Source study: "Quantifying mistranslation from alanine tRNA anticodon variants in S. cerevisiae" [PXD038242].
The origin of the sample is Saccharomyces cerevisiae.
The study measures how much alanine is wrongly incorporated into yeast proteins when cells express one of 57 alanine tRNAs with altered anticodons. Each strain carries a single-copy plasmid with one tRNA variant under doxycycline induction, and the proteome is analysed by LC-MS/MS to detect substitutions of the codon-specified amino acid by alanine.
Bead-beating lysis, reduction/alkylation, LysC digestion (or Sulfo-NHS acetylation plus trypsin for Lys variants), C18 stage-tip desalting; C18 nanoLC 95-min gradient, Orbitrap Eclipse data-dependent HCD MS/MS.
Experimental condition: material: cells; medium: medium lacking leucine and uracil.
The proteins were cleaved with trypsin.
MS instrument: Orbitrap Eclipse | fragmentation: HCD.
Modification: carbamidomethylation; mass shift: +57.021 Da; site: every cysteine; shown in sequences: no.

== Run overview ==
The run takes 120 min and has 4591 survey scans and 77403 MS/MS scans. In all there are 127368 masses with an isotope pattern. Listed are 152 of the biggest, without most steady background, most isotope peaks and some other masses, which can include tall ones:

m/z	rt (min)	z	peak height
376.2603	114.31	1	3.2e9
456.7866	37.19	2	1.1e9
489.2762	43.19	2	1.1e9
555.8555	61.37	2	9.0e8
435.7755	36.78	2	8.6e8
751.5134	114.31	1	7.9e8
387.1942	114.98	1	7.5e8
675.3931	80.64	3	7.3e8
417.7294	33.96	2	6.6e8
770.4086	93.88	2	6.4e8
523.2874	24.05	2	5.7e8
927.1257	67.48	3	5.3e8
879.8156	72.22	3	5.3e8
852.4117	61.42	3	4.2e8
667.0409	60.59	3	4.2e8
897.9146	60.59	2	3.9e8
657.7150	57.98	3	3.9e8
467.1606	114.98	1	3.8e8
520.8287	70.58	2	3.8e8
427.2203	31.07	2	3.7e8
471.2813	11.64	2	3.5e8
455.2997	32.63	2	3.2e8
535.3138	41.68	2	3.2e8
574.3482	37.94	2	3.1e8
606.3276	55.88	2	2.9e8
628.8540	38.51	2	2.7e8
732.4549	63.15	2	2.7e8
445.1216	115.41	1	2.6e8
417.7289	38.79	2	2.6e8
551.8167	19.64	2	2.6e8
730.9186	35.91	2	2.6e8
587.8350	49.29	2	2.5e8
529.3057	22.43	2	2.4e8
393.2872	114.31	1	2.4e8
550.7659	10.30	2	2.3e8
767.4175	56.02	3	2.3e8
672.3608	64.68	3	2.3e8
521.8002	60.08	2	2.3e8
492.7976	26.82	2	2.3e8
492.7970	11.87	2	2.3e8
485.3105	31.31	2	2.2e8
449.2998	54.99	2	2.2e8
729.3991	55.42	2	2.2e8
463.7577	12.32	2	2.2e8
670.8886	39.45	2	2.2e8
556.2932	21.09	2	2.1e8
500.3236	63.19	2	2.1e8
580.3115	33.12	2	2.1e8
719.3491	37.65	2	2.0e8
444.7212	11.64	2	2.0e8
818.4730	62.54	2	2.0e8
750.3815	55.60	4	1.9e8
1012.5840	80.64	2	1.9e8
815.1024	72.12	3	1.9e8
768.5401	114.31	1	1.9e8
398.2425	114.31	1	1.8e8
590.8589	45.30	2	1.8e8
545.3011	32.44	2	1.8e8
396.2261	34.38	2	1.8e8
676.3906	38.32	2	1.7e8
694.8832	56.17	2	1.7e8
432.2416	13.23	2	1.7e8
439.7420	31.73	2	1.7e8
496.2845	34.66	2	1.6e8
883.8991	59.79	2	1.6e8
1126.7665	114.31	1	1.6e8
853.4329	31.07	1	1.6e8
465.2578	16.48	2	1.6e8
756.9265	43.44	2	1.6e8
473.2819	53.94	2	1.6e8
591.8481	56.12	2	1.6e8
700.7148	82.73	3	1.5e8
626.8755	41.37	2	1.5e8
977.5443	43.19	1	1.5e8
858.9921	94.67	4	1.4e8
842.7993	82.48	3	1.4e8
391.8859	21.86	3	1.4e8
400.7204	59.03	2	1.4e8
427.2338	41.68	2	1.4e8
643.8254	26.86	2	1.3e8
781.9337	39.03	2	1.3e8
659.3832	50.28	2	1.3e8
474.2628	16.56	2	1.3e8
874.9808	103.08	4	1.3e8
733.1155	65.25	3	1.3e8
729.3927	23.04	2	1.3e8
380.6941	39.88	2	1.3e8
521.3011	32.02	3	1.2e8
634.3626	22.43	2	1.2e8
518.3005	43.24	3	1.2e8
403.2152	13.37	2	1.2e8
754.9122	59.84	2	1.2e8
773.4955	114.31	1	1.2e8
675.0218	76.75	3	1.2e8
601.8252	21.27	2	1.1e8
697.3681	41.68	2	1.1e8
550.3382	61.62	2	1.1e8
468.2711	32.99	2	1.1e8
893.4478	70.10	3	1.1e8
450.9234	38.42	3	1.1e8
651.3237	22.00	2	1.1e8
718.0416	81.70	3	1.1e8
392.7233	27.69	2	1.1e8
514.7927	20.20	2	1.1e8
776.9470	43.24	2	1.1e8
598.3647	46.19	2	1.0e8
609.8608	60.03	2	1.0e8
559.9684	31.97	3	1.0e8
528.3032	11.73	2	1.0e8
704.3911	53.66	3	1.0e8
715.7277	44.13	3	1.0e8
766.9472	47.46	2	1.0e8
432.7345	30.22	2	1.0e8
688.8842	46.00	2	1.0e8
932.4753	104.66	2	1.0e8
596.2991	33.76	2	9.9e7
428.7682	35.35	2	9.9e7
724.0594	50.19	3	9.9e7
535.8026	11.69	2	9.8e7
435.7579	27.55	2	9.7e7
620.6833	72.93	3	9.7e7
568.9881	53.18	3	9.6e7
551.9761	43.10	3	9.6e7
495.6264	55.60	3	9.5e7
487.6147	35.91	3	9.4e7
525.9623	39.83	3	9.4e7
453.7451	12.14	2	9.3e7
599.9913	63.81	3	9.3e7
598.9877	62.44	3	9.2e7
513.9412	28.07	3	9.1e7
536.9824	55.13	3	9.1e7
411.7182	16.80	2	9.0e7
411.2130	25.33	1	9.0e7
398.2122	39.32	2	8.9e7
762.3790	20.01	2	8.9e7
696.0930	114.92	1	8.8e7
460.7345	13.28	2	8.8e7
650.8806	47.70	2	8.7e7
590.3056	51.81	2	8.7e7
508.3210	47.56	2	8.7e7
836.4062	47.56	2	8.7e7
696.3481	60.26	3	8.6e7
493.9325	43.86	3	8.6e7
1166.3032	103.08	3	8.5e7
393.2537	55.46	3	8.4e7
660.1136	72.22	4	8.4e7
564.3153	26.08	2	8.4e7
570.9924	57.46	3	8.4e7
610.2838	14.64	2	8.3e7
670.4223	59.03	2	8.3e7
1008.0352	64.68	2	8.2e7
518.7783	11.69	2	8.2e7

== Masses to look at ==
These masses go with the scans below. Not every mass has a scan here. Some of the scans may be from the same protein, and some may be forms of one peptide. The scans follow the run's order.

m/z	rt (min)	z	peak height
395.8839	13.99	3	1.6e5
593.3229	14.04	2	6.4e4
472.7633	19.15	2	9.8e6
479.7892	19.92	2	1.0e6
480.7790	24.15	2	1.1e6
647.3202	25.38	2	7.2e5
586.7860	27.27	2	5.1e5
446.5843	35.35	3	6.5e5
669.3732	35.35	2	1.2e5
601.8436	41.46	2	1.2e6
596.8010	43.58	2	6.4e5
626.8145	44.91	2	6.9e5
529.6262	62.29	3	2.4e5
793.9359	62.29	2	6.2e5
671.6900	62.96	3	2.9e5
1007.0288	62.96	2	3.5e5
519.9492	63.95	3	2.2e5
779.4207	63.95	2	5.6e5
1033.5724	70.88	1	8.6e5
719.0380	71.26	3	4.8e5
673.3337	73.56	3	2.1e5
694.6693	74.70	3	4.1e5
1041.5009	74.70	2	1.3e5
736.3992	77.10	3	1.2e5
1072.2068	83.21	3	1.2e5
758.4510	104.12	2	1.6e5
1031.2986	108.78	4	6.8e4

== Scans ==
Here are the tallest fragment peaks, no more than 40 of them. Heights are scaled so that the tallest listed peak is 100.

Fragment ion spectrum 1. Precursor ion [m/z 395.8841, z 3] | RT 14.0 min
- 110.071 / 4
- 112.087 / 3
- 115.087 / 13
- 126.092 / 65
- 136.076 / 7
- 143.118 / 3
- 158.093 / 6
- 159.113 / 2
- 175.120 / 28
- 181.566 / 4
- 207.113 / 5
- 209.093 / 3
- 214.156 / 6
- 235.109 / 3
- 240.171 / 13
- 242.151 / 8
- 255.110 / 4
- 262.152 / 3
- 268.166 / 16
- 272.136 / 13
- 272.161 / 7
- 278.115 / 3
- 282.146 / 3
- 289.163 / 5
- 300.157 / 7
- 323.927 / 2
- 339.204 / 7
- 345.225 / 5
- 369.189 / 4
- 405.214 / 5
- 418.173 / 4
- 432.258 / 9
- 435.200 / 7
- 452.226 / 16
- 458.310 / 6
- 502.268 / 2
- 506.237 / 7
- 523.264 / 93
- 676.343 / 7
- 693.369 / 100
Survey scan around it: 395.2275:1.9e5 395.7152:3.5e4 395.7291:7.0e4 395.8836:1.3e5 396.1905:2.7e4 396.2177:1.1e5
Suggested sequence: RPDANSIK[Acetyl]SR
Conf.: 90%
Could also be: n/a
From: Replication factor C subunit 1 (RFC1, P38630)
Labelled peaks:
m/z 112.087: imm R-NH3
m/z 126.092: imm K(ac)-NH3
m/z 143.118: imm K(ac)
m/z 158.093: y1-NH3
m/z 175.120: y1
m/z 262.152: y2
m/z 369.189: b3
m/z 432.258: y3

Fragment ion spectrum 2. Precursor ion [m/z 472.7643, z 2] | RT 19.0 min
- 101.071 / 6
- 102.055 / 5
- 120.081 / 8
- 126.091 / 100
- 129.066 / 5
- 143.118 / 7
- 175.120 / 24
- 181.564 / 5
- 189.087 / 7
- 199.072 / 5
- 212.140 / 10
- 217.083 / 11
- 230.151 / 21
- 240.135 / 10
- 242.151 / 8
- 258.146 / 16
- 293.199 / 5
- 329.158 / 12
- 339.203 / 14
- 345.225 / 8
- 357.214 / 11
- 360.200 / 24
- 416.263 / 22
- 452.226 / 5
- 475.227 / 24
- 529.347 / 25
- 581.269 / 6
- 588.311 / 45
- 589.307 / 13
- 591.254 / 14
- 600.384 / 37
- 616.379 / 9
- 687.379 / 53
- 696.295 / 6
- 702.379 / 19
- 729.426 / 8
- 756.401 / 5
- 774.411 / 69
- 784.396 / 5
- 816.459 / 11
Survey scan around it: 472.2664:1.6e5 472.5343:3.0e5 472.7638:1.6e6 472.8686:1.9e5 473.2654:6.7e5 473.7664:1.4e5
Suggested sequence: GASEALAK[Acetyl]R
Conf.: 99%
Could also be: n/a
From: Replication factor C subunit 1 (RFC1, P38630)
Labelled peaks:
m/z 101.071: a2
m/z 102.055: imm E
m/z 126.091: imm K(ac)-NH3
m/z 129.066: b2
m/z 143.118: imm K(ac)
m/z 175.120: y1
m/z 345.225: y2
m/z 416.263: y3
m/z 529.347: y4
m/z 600.384: y5
m/z 729.426: y6
m/z 816.459: y7
Likely interfering peptide: RGDFDEDENYR (3+), giving b3 329.158, y3 452.226, y4 581.269, b5 591.254, y5 696.295

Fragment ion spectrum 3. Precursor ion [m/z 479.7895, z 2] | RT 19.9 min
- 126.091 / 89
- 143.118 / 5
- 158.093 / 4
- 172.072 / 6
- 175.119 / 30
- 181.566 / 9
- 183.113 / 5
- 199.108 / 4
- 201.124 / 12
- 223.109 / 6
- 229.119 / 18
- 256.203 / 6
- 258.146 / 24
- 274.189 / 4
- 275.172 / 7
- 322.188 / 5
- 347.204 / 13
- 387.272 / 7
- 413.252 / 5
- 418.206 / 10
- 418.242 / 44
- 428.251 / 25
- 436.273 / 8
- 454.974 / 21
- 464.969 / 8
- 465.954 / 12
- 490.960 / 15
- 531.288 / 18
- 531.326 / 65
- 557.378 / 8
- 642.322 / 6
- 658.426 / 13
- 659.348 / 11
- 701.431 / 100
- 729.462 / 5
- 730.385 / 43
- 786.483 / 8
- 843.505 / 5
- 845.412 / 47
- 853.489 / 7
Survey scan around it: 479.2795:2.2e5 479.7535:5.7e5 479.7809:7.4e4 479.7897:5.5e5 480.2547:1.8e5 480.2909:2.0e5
Suggested sequence: SK[Acetyl]K[Acetyl]LAATR
Conf.: 90%
Could also be: n/a
From: Replication factor C subunit 1 (RFC1, P38630)
Labelled peaks:
m/z 126.091: imm K(ac)-NH3
m/z 143.118: imm K(ac)
m/z 158.093: y1-NH3
m/z 175.119: y1
m/z 258.146: b2
m/z 347.204: y3
m/z 418.242: y4
m/z 428.251: b3
m/z 436.273: y7++
m/z 531.326: y5
m/z 701.431: y6

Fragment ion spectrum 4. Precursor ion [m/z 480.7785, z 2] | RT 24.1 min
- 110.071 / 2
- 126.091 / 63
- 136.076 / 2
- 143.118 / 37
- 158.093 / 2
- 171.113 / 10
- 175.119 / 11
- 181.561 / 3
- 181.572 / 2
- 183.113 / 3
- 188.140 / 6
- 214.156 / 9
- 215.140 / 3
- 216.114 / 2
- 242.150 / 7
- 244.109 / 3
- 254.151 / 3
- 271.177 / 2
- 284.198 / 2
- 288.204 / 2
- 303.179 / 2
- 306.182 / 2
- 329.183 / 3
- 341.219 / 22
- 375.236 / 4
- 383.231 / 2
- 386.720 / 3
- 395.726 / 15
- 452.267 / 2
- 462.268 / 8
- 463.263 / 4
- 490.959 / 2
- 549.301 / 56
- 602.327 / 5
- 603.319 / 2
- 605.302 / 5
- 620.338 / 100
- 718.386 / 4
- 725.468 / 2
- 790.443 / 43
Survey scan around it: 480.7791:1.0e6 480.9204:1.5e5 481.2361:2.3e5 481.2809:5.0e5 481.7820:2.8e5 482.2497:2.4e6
Suggested sequence: GLK[Acetyl]ASSSLR
Conf.: 99%
Could also be: n/a
From: Phosphatidylinositol 4-kinase STT4 (STT4, P37297)
Labelled peaks:
m/z 126.091: imm K(ac)-NH3
m/z 143.118: a2
m/z 158.093: y1-NH3
m/z 171.113: b2
m/z 175.119: y1
m/z 214.156: internal-K[Acetyl]A-CO
m/z 242.150: internal-K[Acetyl]A
m/z 271.177: y2-NH3
m/z 284.198: internal-LK[Acetyl]
m/z 288.204: y2
m/z 329.183: internal-K[Acetyl]AS
m/z 341.219: b3
m/z 375.236: y3
m/z 386.720: y7-H2O++
m/z 395.726: y7++
m/z 452.267: y8++
m/z 462.268: y4
m/z 549.301: y5
m/z 602.327: y6-H2O
m/z 620.338: y6
m/z 790.443: y7

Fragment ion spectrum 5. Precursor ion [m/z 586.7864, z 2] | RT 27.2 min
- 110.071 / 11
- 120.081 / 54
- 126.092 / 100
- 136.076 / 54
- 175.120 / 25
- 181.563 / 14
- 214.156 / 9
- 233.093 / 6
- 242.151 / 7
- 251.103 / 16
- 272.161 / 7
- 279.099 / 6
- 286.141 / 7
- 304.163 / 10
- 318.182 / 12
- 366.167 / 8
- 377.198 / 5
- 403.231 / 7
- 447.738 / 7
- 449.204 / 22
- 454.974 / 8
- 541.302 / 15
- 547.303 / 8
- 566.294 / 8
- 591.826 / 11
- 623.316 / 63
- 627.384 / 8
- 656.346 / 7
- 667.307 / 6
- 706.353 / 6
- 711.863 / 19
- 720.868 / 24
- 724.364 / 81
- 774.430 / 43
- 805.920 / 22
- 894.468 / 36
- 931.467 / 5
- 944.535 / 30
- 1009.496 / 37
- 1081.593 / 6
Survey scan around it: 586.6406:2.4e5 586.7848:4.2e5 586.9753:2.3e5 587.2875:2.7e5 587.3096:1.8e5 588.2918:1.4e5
Suggested sequence: YDK[Acetyl]TGYVER
Conf.: 99%
Could also be: n/a
From: Phosphatidylinositol 4-kinase STT4 (STT4, P37297)
Labelled peaks:
m/z 126.092: imm K(ac)-NH3
m/z 136.076: imm Y
m/z 175.120: y1
m/z 251.103: a2
m/z 272.161: internal-K[Acetyl]T
m/z 279.099: b2
m/z 286.141: internal-DK[Acetyl]
m/z 304.163: y2
m/z 403.231: y3
m/z 447.738: y7++
m/z 449.204: b3
m/z 566.294: y4
m/z 623.316: y5
m/z 706.353: y6-H2O
m/z 724.364: y6
m/z 894.468: y7
m/z 1009.496: y8

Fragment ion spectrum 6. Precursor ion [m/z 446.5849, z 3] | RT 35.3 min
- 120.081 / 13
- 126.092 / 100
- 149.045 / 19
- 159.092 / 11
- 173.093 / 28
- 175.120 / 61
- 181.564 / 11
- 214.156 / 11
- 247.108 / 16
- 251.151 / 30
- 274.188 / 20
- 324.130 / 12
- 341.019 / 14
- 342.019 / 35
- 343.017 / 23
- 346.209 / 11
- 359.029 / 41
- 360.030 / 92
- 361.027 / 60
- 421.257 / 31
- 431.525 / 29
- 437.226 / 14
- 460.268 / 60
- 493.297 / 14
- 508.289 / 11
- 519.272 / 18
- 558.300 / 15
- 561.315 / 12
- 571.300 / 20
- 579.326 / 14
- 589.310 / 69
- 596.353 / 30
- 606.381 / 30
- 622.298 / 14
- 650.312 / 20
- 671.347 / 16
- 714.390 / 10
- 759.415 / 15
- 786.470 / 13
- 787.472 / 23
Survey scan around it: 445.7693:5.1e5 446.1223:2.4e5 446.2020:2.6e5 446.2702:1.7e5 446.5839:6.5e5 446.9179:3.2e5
Suggested sequence: LHK[Acetyl]SAK[Acetyl]EWVR
Conf.: 90%
Could also be: n/a
From: Phosphatidylinositol 4-kinase STT4 (STT4, P37297)
Labelled peaks:
m/z 126.092: imm K(ac)-NH3
m/z 159.092: imm W
m/z 175.120: y1
m/z 251.151: b2
m/z 274.188: y2
m/z 421.257: b3
m/z 460.268: y3
m/z 508.289: b4
m/z 561.315: b5-H2O
m/z 571.300: y4-H2O
m/z 579.326: b5
m/z 589.310: y4
m/z 759.415: y5

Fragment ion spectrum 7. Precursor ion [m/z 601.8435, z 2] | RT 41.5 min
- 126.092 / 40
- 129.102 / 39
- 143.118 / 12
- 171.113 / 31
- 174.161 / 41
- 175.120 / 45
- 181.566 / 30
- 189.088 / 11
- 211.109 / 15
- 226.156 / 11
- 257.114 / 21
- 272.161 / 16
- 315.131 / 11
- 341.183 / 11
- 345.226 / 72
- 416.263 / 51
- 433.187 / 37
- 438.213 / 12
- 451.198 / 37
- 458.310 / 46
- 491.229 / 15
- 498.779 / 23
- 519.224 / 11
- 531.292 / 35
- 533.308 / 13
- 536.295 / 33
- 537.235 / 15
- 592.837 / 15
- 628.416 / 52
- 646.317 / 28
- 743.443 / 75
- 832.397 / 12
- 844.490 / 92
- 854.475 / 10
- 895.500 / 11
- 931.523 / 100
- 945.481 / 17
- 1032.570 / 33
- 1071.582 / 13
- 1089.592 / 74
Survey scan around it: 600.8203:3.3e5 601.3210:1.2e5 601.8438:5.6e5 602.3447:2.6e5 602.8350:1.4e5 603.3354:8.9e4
Suggested sequence: LGTSTDK[Acetyl]IGLR
Conf.: 99%
Could also be: n/a
From: Replication factor C subunit 1 (RFC1, P38630)
Labelled peaks:
m/z 126.092: imm K(ac)-NH3
m/z 143.118: a2
m/z 171.113: b2
m/z 175.120: y1
m/z 189.088: internal-TS
m/z 272.161: b3
m/z 341.183: b4-H2O
m/z 345.226: y3
m/z 458.310: y4
m/z 536.295: y10-H2O++
m/z 592.837: precursor-H2O++
m/z 628.416: y5
m/z 743.443: y6
m/z 844.490: y7
m/z 931.523: y8
m/z 1032.570: y9
m/z 1071.582: y10-H2O
m/z 1089.592: y10

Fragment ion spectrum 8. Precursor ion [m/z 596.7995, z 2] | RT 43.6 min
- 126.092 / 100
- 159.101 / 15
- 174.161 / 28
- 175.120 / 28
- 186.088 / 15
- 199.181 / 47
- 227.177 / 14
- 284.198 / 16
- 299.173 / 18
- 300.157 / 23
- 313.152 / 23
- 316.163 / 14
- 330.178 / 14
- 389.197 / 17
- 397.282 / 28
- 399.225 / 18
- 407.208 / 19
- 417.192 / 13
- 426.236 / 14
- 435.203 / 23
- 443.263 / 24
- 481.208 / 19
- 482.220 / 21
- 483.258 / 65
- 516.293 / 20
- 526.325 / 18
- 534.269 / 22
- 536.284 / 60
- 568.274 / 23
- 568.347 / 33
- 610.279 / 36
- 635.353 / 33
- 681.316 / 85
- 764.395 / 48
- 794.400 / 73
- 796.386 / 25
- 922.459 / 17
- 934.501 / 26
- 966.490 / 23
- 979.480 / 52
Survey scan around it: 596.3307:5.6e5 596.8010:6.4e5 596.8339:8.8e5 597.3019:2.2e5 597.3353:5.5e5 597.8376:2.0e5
Suggested sequence: GGVGQLAQFCR
Conf.: 99%
Could also be: n/a
From: Replication factor C subunit 1 (RFC1, P38630)
Labelled peaks:
m/z 175.120: y1
m/z 299.173: internal-GQL
m/z 482.220: y3
m/z 610.279: y4
m/z 681.316: y5
m/z 794.400: y6
m/z 922.459: y7
m/z 979.480: y8

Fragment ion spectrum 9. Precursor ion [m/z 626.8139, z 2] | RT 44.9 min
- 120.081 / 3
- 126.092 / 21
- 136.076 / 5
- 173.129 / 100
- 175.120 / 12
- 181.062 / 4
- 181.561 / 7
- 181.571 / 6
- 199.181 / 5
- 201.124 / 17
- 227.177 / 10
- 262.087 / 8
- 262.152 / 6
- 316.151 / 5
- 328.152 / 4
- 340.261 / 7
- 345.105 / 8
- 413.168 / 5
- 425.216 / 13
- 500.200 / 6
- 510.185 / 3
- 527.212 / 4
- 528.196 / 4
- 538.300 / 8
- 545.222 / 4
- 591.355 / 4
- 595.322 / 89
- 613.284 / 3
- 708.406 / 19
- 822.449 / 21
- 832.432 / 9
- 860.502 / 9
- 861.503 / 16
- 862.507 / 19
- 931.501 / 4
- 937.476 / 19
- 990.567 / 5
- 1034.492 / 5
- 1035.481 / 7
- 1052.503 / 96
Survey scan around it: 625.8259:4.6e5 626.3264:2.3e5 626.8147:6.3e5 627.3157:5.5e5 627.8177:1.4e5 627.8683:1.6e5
Suggested sequence: SIDDNIGLYSR
Conf.: 99%
Could also be: n/a
From: Phosphatidylinositol 4-kinase STT4 (STT4, P37297)
Labelled peaks:
m/z 136.076: imm Y
m/z 173.129: a2
m/z 175.120: y1
m/z 201.124: b2
m/z 262.152: y2
m/z 316.151: b3
m/z 345.105: internal-DDN
m/z 413.168: b4-H2O
m/z 425.216: y3
m/z 527.212: b5-H2O
m/z 528.196: b5-NH3
m/z 538.300: y4
m/z 545.222: b5
m/z 595.322: y5
m/z 708.406: y6
m/z 822.449: y7
m/z 937.476: y8
m/z 1034.492: y9-H2O
m/z 1035.481: y9-NH3
m/z 1052.503: y9

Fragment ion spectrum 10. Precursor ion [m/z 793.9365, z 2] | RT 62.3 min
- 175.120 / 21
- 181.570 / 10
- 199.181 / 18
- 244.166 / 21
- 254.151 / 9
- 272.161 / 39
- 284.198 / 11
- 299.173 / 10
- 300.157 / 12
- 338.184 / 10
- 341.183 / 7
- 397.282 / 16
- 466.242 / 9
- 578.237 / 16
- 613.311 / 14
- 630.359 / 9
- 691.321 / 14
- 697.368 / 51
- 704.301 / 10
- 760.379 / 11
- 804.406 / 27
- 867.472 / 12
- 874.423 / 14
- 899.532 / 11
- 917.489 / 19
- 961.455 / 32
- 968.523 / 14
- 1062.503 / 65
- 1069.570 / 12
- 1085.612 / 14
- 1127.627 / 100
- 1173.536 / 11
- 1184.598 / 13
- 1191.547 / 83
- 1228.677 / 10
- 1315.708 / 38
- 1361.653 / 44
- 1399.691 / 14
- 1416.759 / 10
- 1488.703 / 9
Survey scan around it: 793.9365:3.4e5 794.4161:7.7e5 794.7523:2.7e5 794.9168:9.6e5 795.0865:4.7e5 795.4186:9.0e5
Suggested sequence: K[Acetyl]TSTPLILICNER
Conf.: 99%
Could also be: n/a
From: Replication factor C subunit 1 (RFC1, P38630)
Labelled peaks:
m/z 175.120: y1
m/z 244.166: a2
m/z 254.151: b2-H2O
m/z 272.161: b2
m/z 341.183: b3-H2O
m/z 578.237: y4
m/z 691.321: y5
m/z 804.406: y6
m/z 917.489: y7
m/z 1127.627: y9
m/z 1228.677: y10
m/z 1315.708: y11
m/z 1416.759: y12

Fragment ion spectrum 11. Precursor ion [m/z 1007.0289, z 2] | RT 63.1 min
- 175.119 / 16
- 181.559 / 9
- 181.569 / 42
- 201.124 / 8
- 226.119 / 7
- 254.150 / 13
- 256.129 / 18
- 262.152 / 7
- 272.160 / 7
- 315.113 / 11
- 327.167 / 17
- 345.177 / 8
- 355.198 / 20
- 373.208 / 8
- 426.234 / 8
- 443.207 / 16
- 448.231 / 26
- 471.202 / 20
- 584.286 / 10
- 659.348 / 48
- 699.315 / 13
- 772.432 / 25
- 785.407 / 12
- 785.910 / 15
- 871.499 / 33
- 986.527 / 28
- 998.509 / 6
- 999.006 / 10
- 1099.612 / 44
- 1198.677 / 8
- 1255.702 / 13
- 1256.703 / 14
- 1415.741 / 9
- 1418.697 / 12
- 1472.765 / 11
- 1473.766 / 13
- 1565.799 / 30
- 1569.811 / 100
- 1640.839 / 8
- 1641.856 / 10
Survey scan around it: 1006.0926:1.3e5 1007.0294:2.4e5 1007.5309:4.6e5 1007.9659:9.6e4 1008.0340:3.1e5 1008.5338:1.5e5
Suggested sequence: VTATAPGCGVIDVLPNSVSR
Conf.: 99%
Could also be: n/a
From: Phosphatidylinositol 4-kinase STT4 (STT4, P37297)
Labelled peaks:
m/z 175.119: y1
m/z 201.124: b2
m/z 226.119: internal-APG
m/z 254.150: b3-H2O
m/z 262.152: y2
m/z 272.160: b3
m/z 315.113: internal-PGC
m/z 327.167: internal-TAPG
m/z 345.177: internal-TATA
m/z 355.198: b4-H2O
m/z 373.208: b4
m/z 426.234: b5-H2O
m/z 471.202: internal-PGCGV
m/z 584.286: internal-PGCGVI
m/z 659.348: y6
m/z 772.432: y7
m/z 785.407: y15++
m/z 785.910: y15++ isotope
m/z 871.499: y8
m/z 986.527: y9
m/z 998.509: precursor-NH3++
m/z 999.006: precursor-NH3++ isotope
m/z 1099.612: y10
m/z 1198.677: y11
m/z 1255.702: y12
m/z 1256.703: y12 isotope
m/z 1415.741: y13
m/z 1472.765: y14
m/z 1473.766: y14 isotope
m/z 1565.799: b16
m/z 1569.811: y15
m/z 1640.839: y16
m/z 1641.856: y16 isotope

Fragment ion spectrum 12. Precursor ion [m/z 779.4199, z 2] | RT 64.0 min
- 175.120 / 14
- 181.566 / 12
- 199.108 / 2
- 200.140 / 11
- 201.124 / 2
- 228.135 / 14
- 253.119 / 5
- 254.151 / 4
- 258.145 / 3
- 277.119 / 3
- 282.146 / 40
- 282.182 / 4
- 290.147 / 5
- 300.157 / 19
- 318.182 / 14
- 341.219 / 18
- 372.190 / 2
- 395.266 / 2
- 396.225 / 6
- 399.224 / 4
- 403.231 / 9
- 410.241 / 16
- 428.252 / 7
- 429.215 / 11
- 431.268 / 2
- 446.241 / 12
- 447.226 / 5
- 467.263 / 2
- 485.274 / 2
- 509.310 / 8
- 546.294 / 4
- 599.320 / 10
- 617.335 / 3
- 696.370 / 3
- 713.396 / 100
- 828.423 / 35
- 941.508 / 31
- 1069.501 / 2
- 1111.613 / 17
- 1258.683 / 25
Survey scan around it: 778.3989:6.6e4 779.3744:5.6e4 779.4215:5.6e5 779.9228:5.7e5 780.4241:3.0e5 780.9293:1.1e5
Suggested sequence: EK[Acetyl]FK[Acetyl]LDPNVIDR
Conf.: 90%
Could also be: n/a
From: Replication factor C subunit 1 (RFC1, P38630)
Labelled peaks:
m/z 175.120: y1
m/z 282.146: b2-H2O
m/z 290.147: y2
m/z 300.157: b2
m/z 318.182: internal-K[Acetyl]F
m/z 399.224: internal-K[Acetyl]LD
m/z 403.231: y3
m/z 429.215: b3-H2O
m/z 431.268: internal-FK[Acetyl]L
m/z 447.226: b3
m/z 485.274: y4-NH3
m/z 546.294: internal-FK[Acetyl]LD
m/z 599.320: b4-H2O
m/z 617.335: b4
m/z 696.370: y6-NH3
m/z 713.396: y6
m/z 828.423: y7
m/z 941.508: y8
m/z 1111.613: y9
m/z 1258.683: y10

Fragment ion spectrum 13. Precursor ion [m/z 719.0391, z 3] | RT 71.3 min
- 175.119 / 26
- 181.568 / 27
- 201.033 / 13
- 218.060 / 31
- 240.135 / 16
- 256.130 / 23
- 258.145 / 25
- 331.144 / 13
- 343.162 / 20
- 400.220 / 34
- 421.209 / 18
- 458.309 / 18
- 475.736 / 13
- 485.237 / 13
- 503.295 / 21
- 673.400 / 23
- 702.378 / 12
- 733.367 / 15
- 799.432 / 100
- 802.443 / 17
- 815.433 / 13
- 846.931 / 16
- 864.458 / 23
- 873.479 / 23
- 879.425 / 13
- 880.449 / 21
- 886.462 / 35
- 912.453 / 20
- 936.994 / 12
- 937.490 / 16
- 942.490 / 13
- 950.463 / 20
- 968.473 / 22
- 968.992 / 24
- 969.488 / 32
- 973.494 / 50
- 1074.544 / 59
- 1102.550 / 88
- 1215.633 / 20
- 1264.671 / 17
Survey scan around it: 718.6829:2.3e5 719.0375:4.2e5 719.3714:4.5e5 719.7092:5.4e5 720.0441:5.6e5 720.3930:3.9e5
Suggested sequence: SK[Acetyl]YLFDTAITSSPEDIK[Acetyl]R
Conf.: 90%
Could also be: n/a
From: Phosphatidylinositol 4-kinase STT4 (STT4, P37297)
Labelled peaks:
m/z 175.119: y1
m/z 240.135: b2-H2O
m/z 258.145: b2
m/z 400.220: y6++
m/z 421.209: b3
m/z 458.309: y3
m/z 475.736: b8-H2O++
m/z 702.378: y5
m/z 799.432: y6
m/z 879.425: b7-H2O
m/z 886.462: y7
m/z 950.463: b8-H2O
m/z 968.473: b8
m/z 973.494: y8
m/z 1074.544: y9

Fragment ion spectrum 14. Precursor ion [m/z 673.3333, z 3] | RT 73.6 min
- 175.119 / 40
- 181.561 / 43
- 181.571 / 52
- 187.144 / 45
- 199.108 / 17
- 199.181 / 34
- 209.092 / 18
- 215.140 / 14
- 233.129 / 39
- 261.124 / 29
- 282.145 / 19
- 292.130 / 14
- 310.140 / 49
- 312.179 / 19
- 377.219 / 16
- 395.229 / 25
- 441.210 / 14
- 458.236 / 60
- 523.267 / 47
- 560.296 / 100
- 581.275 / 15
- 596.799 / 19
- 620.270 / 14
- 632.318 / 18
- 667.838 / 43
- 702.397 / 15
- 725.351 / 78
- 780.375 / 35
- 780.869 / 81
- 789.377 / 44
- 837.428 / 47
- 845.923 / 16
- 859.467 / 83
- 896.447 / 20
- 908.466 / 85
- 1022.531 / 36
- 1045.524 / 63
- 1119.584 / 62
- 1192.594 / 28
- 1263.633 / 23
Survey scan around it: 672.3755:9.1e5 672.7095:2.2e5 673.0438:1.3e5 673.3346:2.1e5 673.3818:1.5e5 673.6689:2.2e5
Suggested sequence: EPTLQDAAFHACEIFIR
Conf.: 99%
Could also be: n/a
From: Phosphatidylinositol 4-kinase STT4 (STT4, P37297)
Labelled peaks:
m/z 175.119: y1
m/z 187.144: internal-TL-CO
m/z 199.108: a2
m/z 209.092: b2-H2O
m/z 215.140: internal-TL
m/z 310.140: b3-H2O
m/z 523.267: y8++
m/z 596.799: y9++
m/z 632.318: y10++
m/z 667.838: y11++
m/z 725.351: y12++
m/z 780.375: y13-H2O++
m/z 780.869: y13-NH3++
m/z 789.377: y13++
m/z 837.428: y6
m/z 845.923: y14++
m/z 896.447: y15++
m/z 908.466: y7
m/z 1045.524: y8
m/z 1192.594: y9
m/z 1263.633: y10

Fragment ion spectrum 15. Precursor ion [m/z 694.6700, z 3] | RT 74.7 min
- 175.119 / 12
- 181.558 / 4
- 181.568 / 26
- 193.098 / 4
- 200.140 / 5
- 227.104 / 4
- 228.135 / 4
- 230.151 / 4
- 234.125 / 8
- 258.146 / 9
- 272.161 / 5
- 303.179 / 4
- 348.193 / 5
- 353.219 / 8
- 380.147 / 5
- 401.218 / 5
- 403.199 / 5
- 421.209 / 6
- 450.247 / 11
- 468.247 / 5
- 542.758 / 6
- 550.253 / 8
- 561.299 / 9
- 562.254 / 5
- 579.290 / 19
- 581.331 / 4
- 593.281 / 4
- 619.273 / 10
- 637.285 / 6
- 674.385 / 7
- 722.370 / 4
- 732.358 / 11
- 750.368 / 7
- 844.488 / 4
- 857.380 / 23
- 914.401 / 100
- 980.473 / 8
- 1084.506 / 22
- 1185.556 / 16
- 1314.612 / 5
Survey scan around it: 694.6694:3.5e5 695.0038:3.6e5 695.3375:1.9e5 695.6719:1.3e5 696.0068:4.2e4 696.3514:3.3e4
Suggested sequence: K[Acetyl]SYESIFTK[Acetyl]GYDEFQR
Conf.: 90%
Could also be: n/a
From: Phosphatidylinositol 4-kinase STT4 (STT4, P37297)
Labelled peaks:
m/z 175.119: y1
m/z 200.140: internal-K[Acetyl]G-CO
m/z 228.135: internal-K[Acetyl]G
m/z 230.151: a2
m/z 258.146: b2
m/z 272.161: internal-TK[Acetyl]
m/z 303.179: y2
m/z 348.193: internal-SIF
m/z 380.147: internal-SYE
m/z 403.199: b3-H2O
m/z 421.209: b3
m/z 450.247: y3
m/z 542.758: y8++
m/z 550.253: b4
m/z 579.290: y4
m/z 593.281: y9++
m/z 619.273: b5-H2O
m/z 637.285: b5
m/z 722.370: a6
m/z 732.358: b6-H2O
m/z 750.368: b6
m/z 857.380: y6
m/z 914.401: y7
m/z 980.473: b8-H2O
m/z 1084.506: y8
m/z 1185.556: y9
m/z 1314.612: y10-H2O

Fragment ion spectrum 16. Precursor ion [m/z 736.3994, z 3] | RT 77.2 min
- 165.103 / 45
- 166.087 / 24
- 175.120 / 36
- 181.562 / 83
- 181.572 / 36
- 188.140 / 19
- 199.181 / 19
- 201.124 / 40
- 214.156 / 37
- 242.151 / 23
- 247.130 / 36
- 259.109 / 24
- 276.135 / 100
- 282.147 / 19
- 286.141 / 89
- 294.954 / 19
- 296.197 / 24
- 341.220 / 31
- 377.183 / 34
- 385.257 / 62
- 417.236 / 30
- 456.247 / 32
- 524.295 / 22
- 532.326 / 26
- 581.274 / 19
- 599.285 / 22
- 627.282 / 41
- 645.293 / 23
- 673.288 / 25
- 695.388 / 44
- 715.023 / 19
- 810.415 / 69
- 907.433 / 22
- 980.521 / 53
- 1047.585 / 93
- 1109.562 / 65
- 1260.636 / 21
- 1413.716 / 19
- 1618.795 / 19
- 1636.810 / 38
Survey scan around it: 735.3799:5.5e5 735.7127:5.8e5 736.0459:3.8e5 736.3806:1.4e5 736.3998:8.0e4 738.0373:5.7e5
Suggested sequence: QLTITSGK[Acetyl]NIEK[Acetyl]DYFPLR
Conf.: 40%
Could also be: n/a
From: Phosphatidylinositol 4-kinase STT4 (STT4, P37297), if the peptide is right
Labelled peaks:
m/z 175.120: y1
m/z 214.156: a2
m/z 242.151: b2
m/z 385.257: y3
m/z 532.326: y4
m/z 695.388: y5
m/z 810.415: y6
m/z 980.521: y7
m/z 1109.562: y8

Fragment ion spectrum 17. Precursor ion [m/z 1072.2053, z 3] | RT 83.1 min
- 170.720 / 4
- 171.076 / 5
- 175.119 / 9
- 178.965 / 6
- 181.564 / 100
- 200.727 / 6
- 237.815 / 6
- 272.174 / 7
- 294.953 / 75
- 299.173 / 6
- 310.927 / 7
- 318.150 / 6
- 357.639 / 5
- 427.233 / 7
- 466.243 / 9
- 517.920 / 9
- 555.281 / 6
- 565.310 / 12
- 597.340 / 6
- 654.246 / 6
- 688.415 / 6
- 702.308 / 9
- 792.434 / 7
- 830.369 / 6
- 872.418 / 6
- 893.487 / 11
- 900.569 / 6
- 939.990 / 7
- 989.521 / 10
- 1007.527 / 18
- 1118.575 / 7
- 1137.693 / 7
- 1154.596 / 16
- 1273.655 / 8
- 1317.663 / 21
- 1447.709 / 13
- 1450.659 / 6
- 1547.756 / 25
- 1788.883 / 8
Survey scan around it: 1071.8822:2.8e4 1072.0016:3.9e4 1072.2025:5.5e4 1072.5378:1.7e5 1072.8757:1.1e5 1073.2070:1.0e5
Suggested sequence: GSSNENIK[Acetyl]QQK[Acetyl]QQITEYFNTNIVQYR
Conf.: 40%
Could also be: n/a
From: Phosphatidylinositol 4-kinase STT4 (STT4, P37297), if the peptide is right
Labelled peaks:
m/z 175.119: y1
m/z 427.233: internal-K[Acetyl]QQ
m/z 466.243: y3
m/z 565.310: y4
m/z 597.340: internal-K[Acetyl]QQK[Acetyl]
m/z 702.308: b7
m/z 792.434: y6
m/z 872.418: b8
m/z 893.487: y7
m/z 989.521: y8-H2O
m/z 1007.527: y8
m/z 1154.596: y9
m/z 1317.663: y10
m/z 1547.756: y12
m/z 1788.883: y14

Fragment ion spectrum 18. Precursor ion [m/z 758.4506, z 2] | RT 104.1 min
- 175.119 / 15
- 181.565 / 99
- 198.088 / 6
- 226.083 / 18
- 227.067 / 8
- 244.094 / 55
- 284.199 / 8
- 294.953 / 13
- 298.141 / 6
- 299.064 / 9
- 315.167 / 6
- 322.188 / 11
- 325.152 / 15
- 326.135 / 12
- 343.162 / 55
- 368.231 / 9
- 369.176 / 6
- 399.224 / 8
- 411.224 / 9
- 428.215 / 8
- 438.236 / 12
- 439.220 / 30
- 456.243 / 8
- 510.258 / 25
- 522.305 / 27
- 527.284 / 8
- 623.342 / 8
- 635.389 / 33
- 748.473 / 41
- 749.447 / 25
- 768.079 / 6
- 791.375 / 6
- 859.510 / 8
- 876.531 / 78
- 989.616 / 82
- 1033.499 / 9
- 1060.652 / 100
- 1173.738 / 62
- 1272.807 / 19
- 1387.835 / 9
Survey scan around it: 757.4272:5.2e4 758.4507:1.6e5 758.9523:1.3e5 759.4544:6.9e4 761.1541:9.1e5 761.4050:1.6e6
Suggested sequence: QDVLALQLISLFR
Conf.: 99%
Could also be: n/a
From: Phosphatidylinositol 4-kinase STT4 (STT4, P37297)
Labelled peaks:
m/z 175.119: y1
m/z 226.083: b2-H2O
m/z 227.067: b2-NH3
m/z 244.094: b2
m/z 284.199: internal-VLA
m/z 315.167: a3
m/z 322.188: y2
m/z 325.152: b3-H2O
m/z 326.135: b3-NH3
m/z 343.162: b3
m/z 399.224: internal-DVLA
m/z 438.236: b4-H2O
m/z 439.220: b4-NH3
m/z 456.243: b4
m/z 510.258: b5-NH3
m/z 522.305: y4
m/z 527.284: b5
m/z 623.342: b6-NH3
m/z 635.389: y5
m/z 748.473: y6
m/z 749.447: precursor-H2O++
m/z 859.510: y7-NH3
m/z 876.531: y7
m/z 989.616: y8
m/z 1060.652: y9
m/z 1173.738: y10
m/z 1272.807: y11
m/z 1387.835: y12

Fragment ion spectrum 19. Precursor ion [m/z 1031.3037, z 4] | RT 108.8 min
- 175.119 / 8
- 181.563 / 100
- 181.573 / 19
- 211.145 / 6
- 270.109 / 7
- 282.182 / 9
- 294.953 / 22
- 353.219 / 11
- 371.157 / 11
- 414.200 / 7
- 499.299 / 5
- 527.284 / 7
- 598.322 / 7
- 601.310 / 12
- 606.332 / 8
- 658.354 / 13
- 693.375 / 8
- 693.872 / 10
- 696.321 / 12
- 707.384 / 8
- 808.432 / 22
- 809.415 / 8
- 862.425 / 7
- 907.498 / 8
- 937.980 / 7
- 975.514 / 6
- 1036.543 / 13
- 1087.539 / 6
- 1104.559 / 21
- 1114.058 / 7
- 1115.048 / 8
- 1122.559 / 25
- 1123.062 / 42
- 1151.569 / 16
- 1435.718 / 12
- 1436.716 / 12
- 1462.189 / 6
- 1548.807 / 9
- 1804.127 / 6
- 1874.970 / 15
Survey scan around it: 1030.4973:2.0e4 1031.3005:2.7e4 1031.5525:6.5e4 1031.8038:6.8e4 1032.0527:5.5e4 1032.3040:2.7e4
Suggested sequence: VADQIATYLEPLAALLPVPGDTPLDINK[Acetyl]DEVTTNK[Acetyl]FR
Conf.: 40%
Could also be: n/a
From: Phosphatidylinositol 4-kinase STT4 (STT4, P37297), if the peptide is right
Labelled peaks:
m/z 175.119: y1
m/z 270.109: internal-PGD
m/z 282.182: internal-PLA
m/z 353.219: internal-PLAA
m/z 371.157: internal-PGDT
m/z 414.200: b4
m/z 527.284: b5
m/z 598.322: b6
m/z 606.332: y4
m/z 707.384: y5
m/z 808.432: y6
m/z 862.425: b8
m/z 907.498: y7
m/z 975.514: b9
m/z 1036.543: y8
m/z 1087.539: b10-NH3
m/z 1104.559: b10
m/z 1114.058: y19-NH3++
m/z 1122.559: y19++
m/z 1123.062: y19++ isotope
m/z 1151.569: y9
m/z 1435.718: y11
m/z 1436.716: y11 isotope
m/z 1548.807: y12

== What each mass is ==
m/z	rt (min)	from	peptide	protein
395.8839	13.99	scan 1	RPDANSIK[Acetyl]SR	RFC1
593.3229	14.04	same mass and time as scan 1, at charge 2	RPDANSIK[Acetyl]SR	RFC1
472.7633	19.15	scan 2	GASEALAK[Acetyl]R	RFC1
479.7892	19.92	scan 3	SK[Acetyl]K[Acetyl]LAATR	RFC1
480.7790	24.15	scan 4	GLK[Acetyl]ASSSLR	STT4
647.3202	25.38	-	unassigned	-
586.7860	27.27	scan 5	YDK[Acetyl]TGYVER	STT4
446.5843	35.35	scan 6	LHK[Acetyl]SAK[Acetyl]EWVR	STT4
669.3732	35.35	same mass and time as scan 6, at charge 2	LHK[Acetyl]SAK[Acetyl]EWVR	STT4
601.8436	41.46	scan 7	LGTSTDK[Acetyl]IGLR	RFC1
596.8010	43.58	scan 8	GGVGQLAQFCR	RFC1
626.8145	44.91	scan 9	SIDDNIGLYSR	STT4
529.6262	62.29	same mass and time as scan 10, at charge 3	K[Acetyl]TSTPLILICNER	RFC1
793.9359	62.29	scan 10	K[Acetyl]TSTPLILICNER	RFC1
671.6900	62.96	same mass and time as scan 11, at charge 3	VTATAPGCGVIDVLPNSVSR	STT4
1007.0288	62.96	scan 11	VTATAPGCGVIDVLPNSVSR	STT4
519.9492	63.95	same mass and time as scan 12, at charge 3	EK[Acetyl]FK[Acetyl]LDPNVIDR	RFC1
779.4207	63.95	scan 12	EK[Acetyl]FK[Acetyl]LDPNVIDR	RFC1
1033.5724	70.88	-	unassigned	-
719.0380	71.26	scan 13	SK[Acetyl]YLFDTAITSSPEDIK[Acetyl]R	STT4
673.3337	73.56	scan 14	EPTLQDAAFHACEIFIR	STT4
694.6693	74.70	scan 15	K[Acetyl]SYESIFTK[Acetyl]GYDEFQR	STT4
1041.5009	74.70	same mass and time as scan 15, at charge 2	K[Acetyl]SYESIFTK[Acetyl]GYDEFQR	STT4
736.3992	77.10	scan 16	QLTITSGK[Acetyl]NIEK[Acetyl]DYFPLR (only a guess)	STT4, if the peptide is right
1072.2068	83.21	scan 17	GSSNENIK[Acetyl]QQK[Acetyl]QQITEYFNTNIVQYR (only a guess)	STT4, if the peptide is right
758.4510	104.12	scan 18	QDVLALQLISLFR	STT4
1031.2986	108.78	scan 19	VADQIATYLEPLAALLPVPGDTPLDINK[Acetyl]DEVTTNK[Acetyl]FR (only a guess)	STT4, if the peptide is right

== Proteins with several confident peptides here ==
- Scans 1, 2, 3, 7, 8, 10 and 12: 7 peptides of Replication factor C subunit 1 (RFC1, P38630). These scans cover residues 175-183, 272-279, 435-458, 477-486, 494-505 and 692-702 of its 861 residues.
- Scans 4, 5, 6, 9, 11, 13, 14, 15 and 18: 9 peptides of Phosphatidylinositol 4-kinase STT4 (STT4, P37297). These scans cover residues 6-14, 869-885, 950-959, 1035-1052, 1146-1156, 1476-1484, 1654-1666, 1683-1702 and 1878-1893 of its 1900 residues. Scans 16, 17 and 19 may belong here too.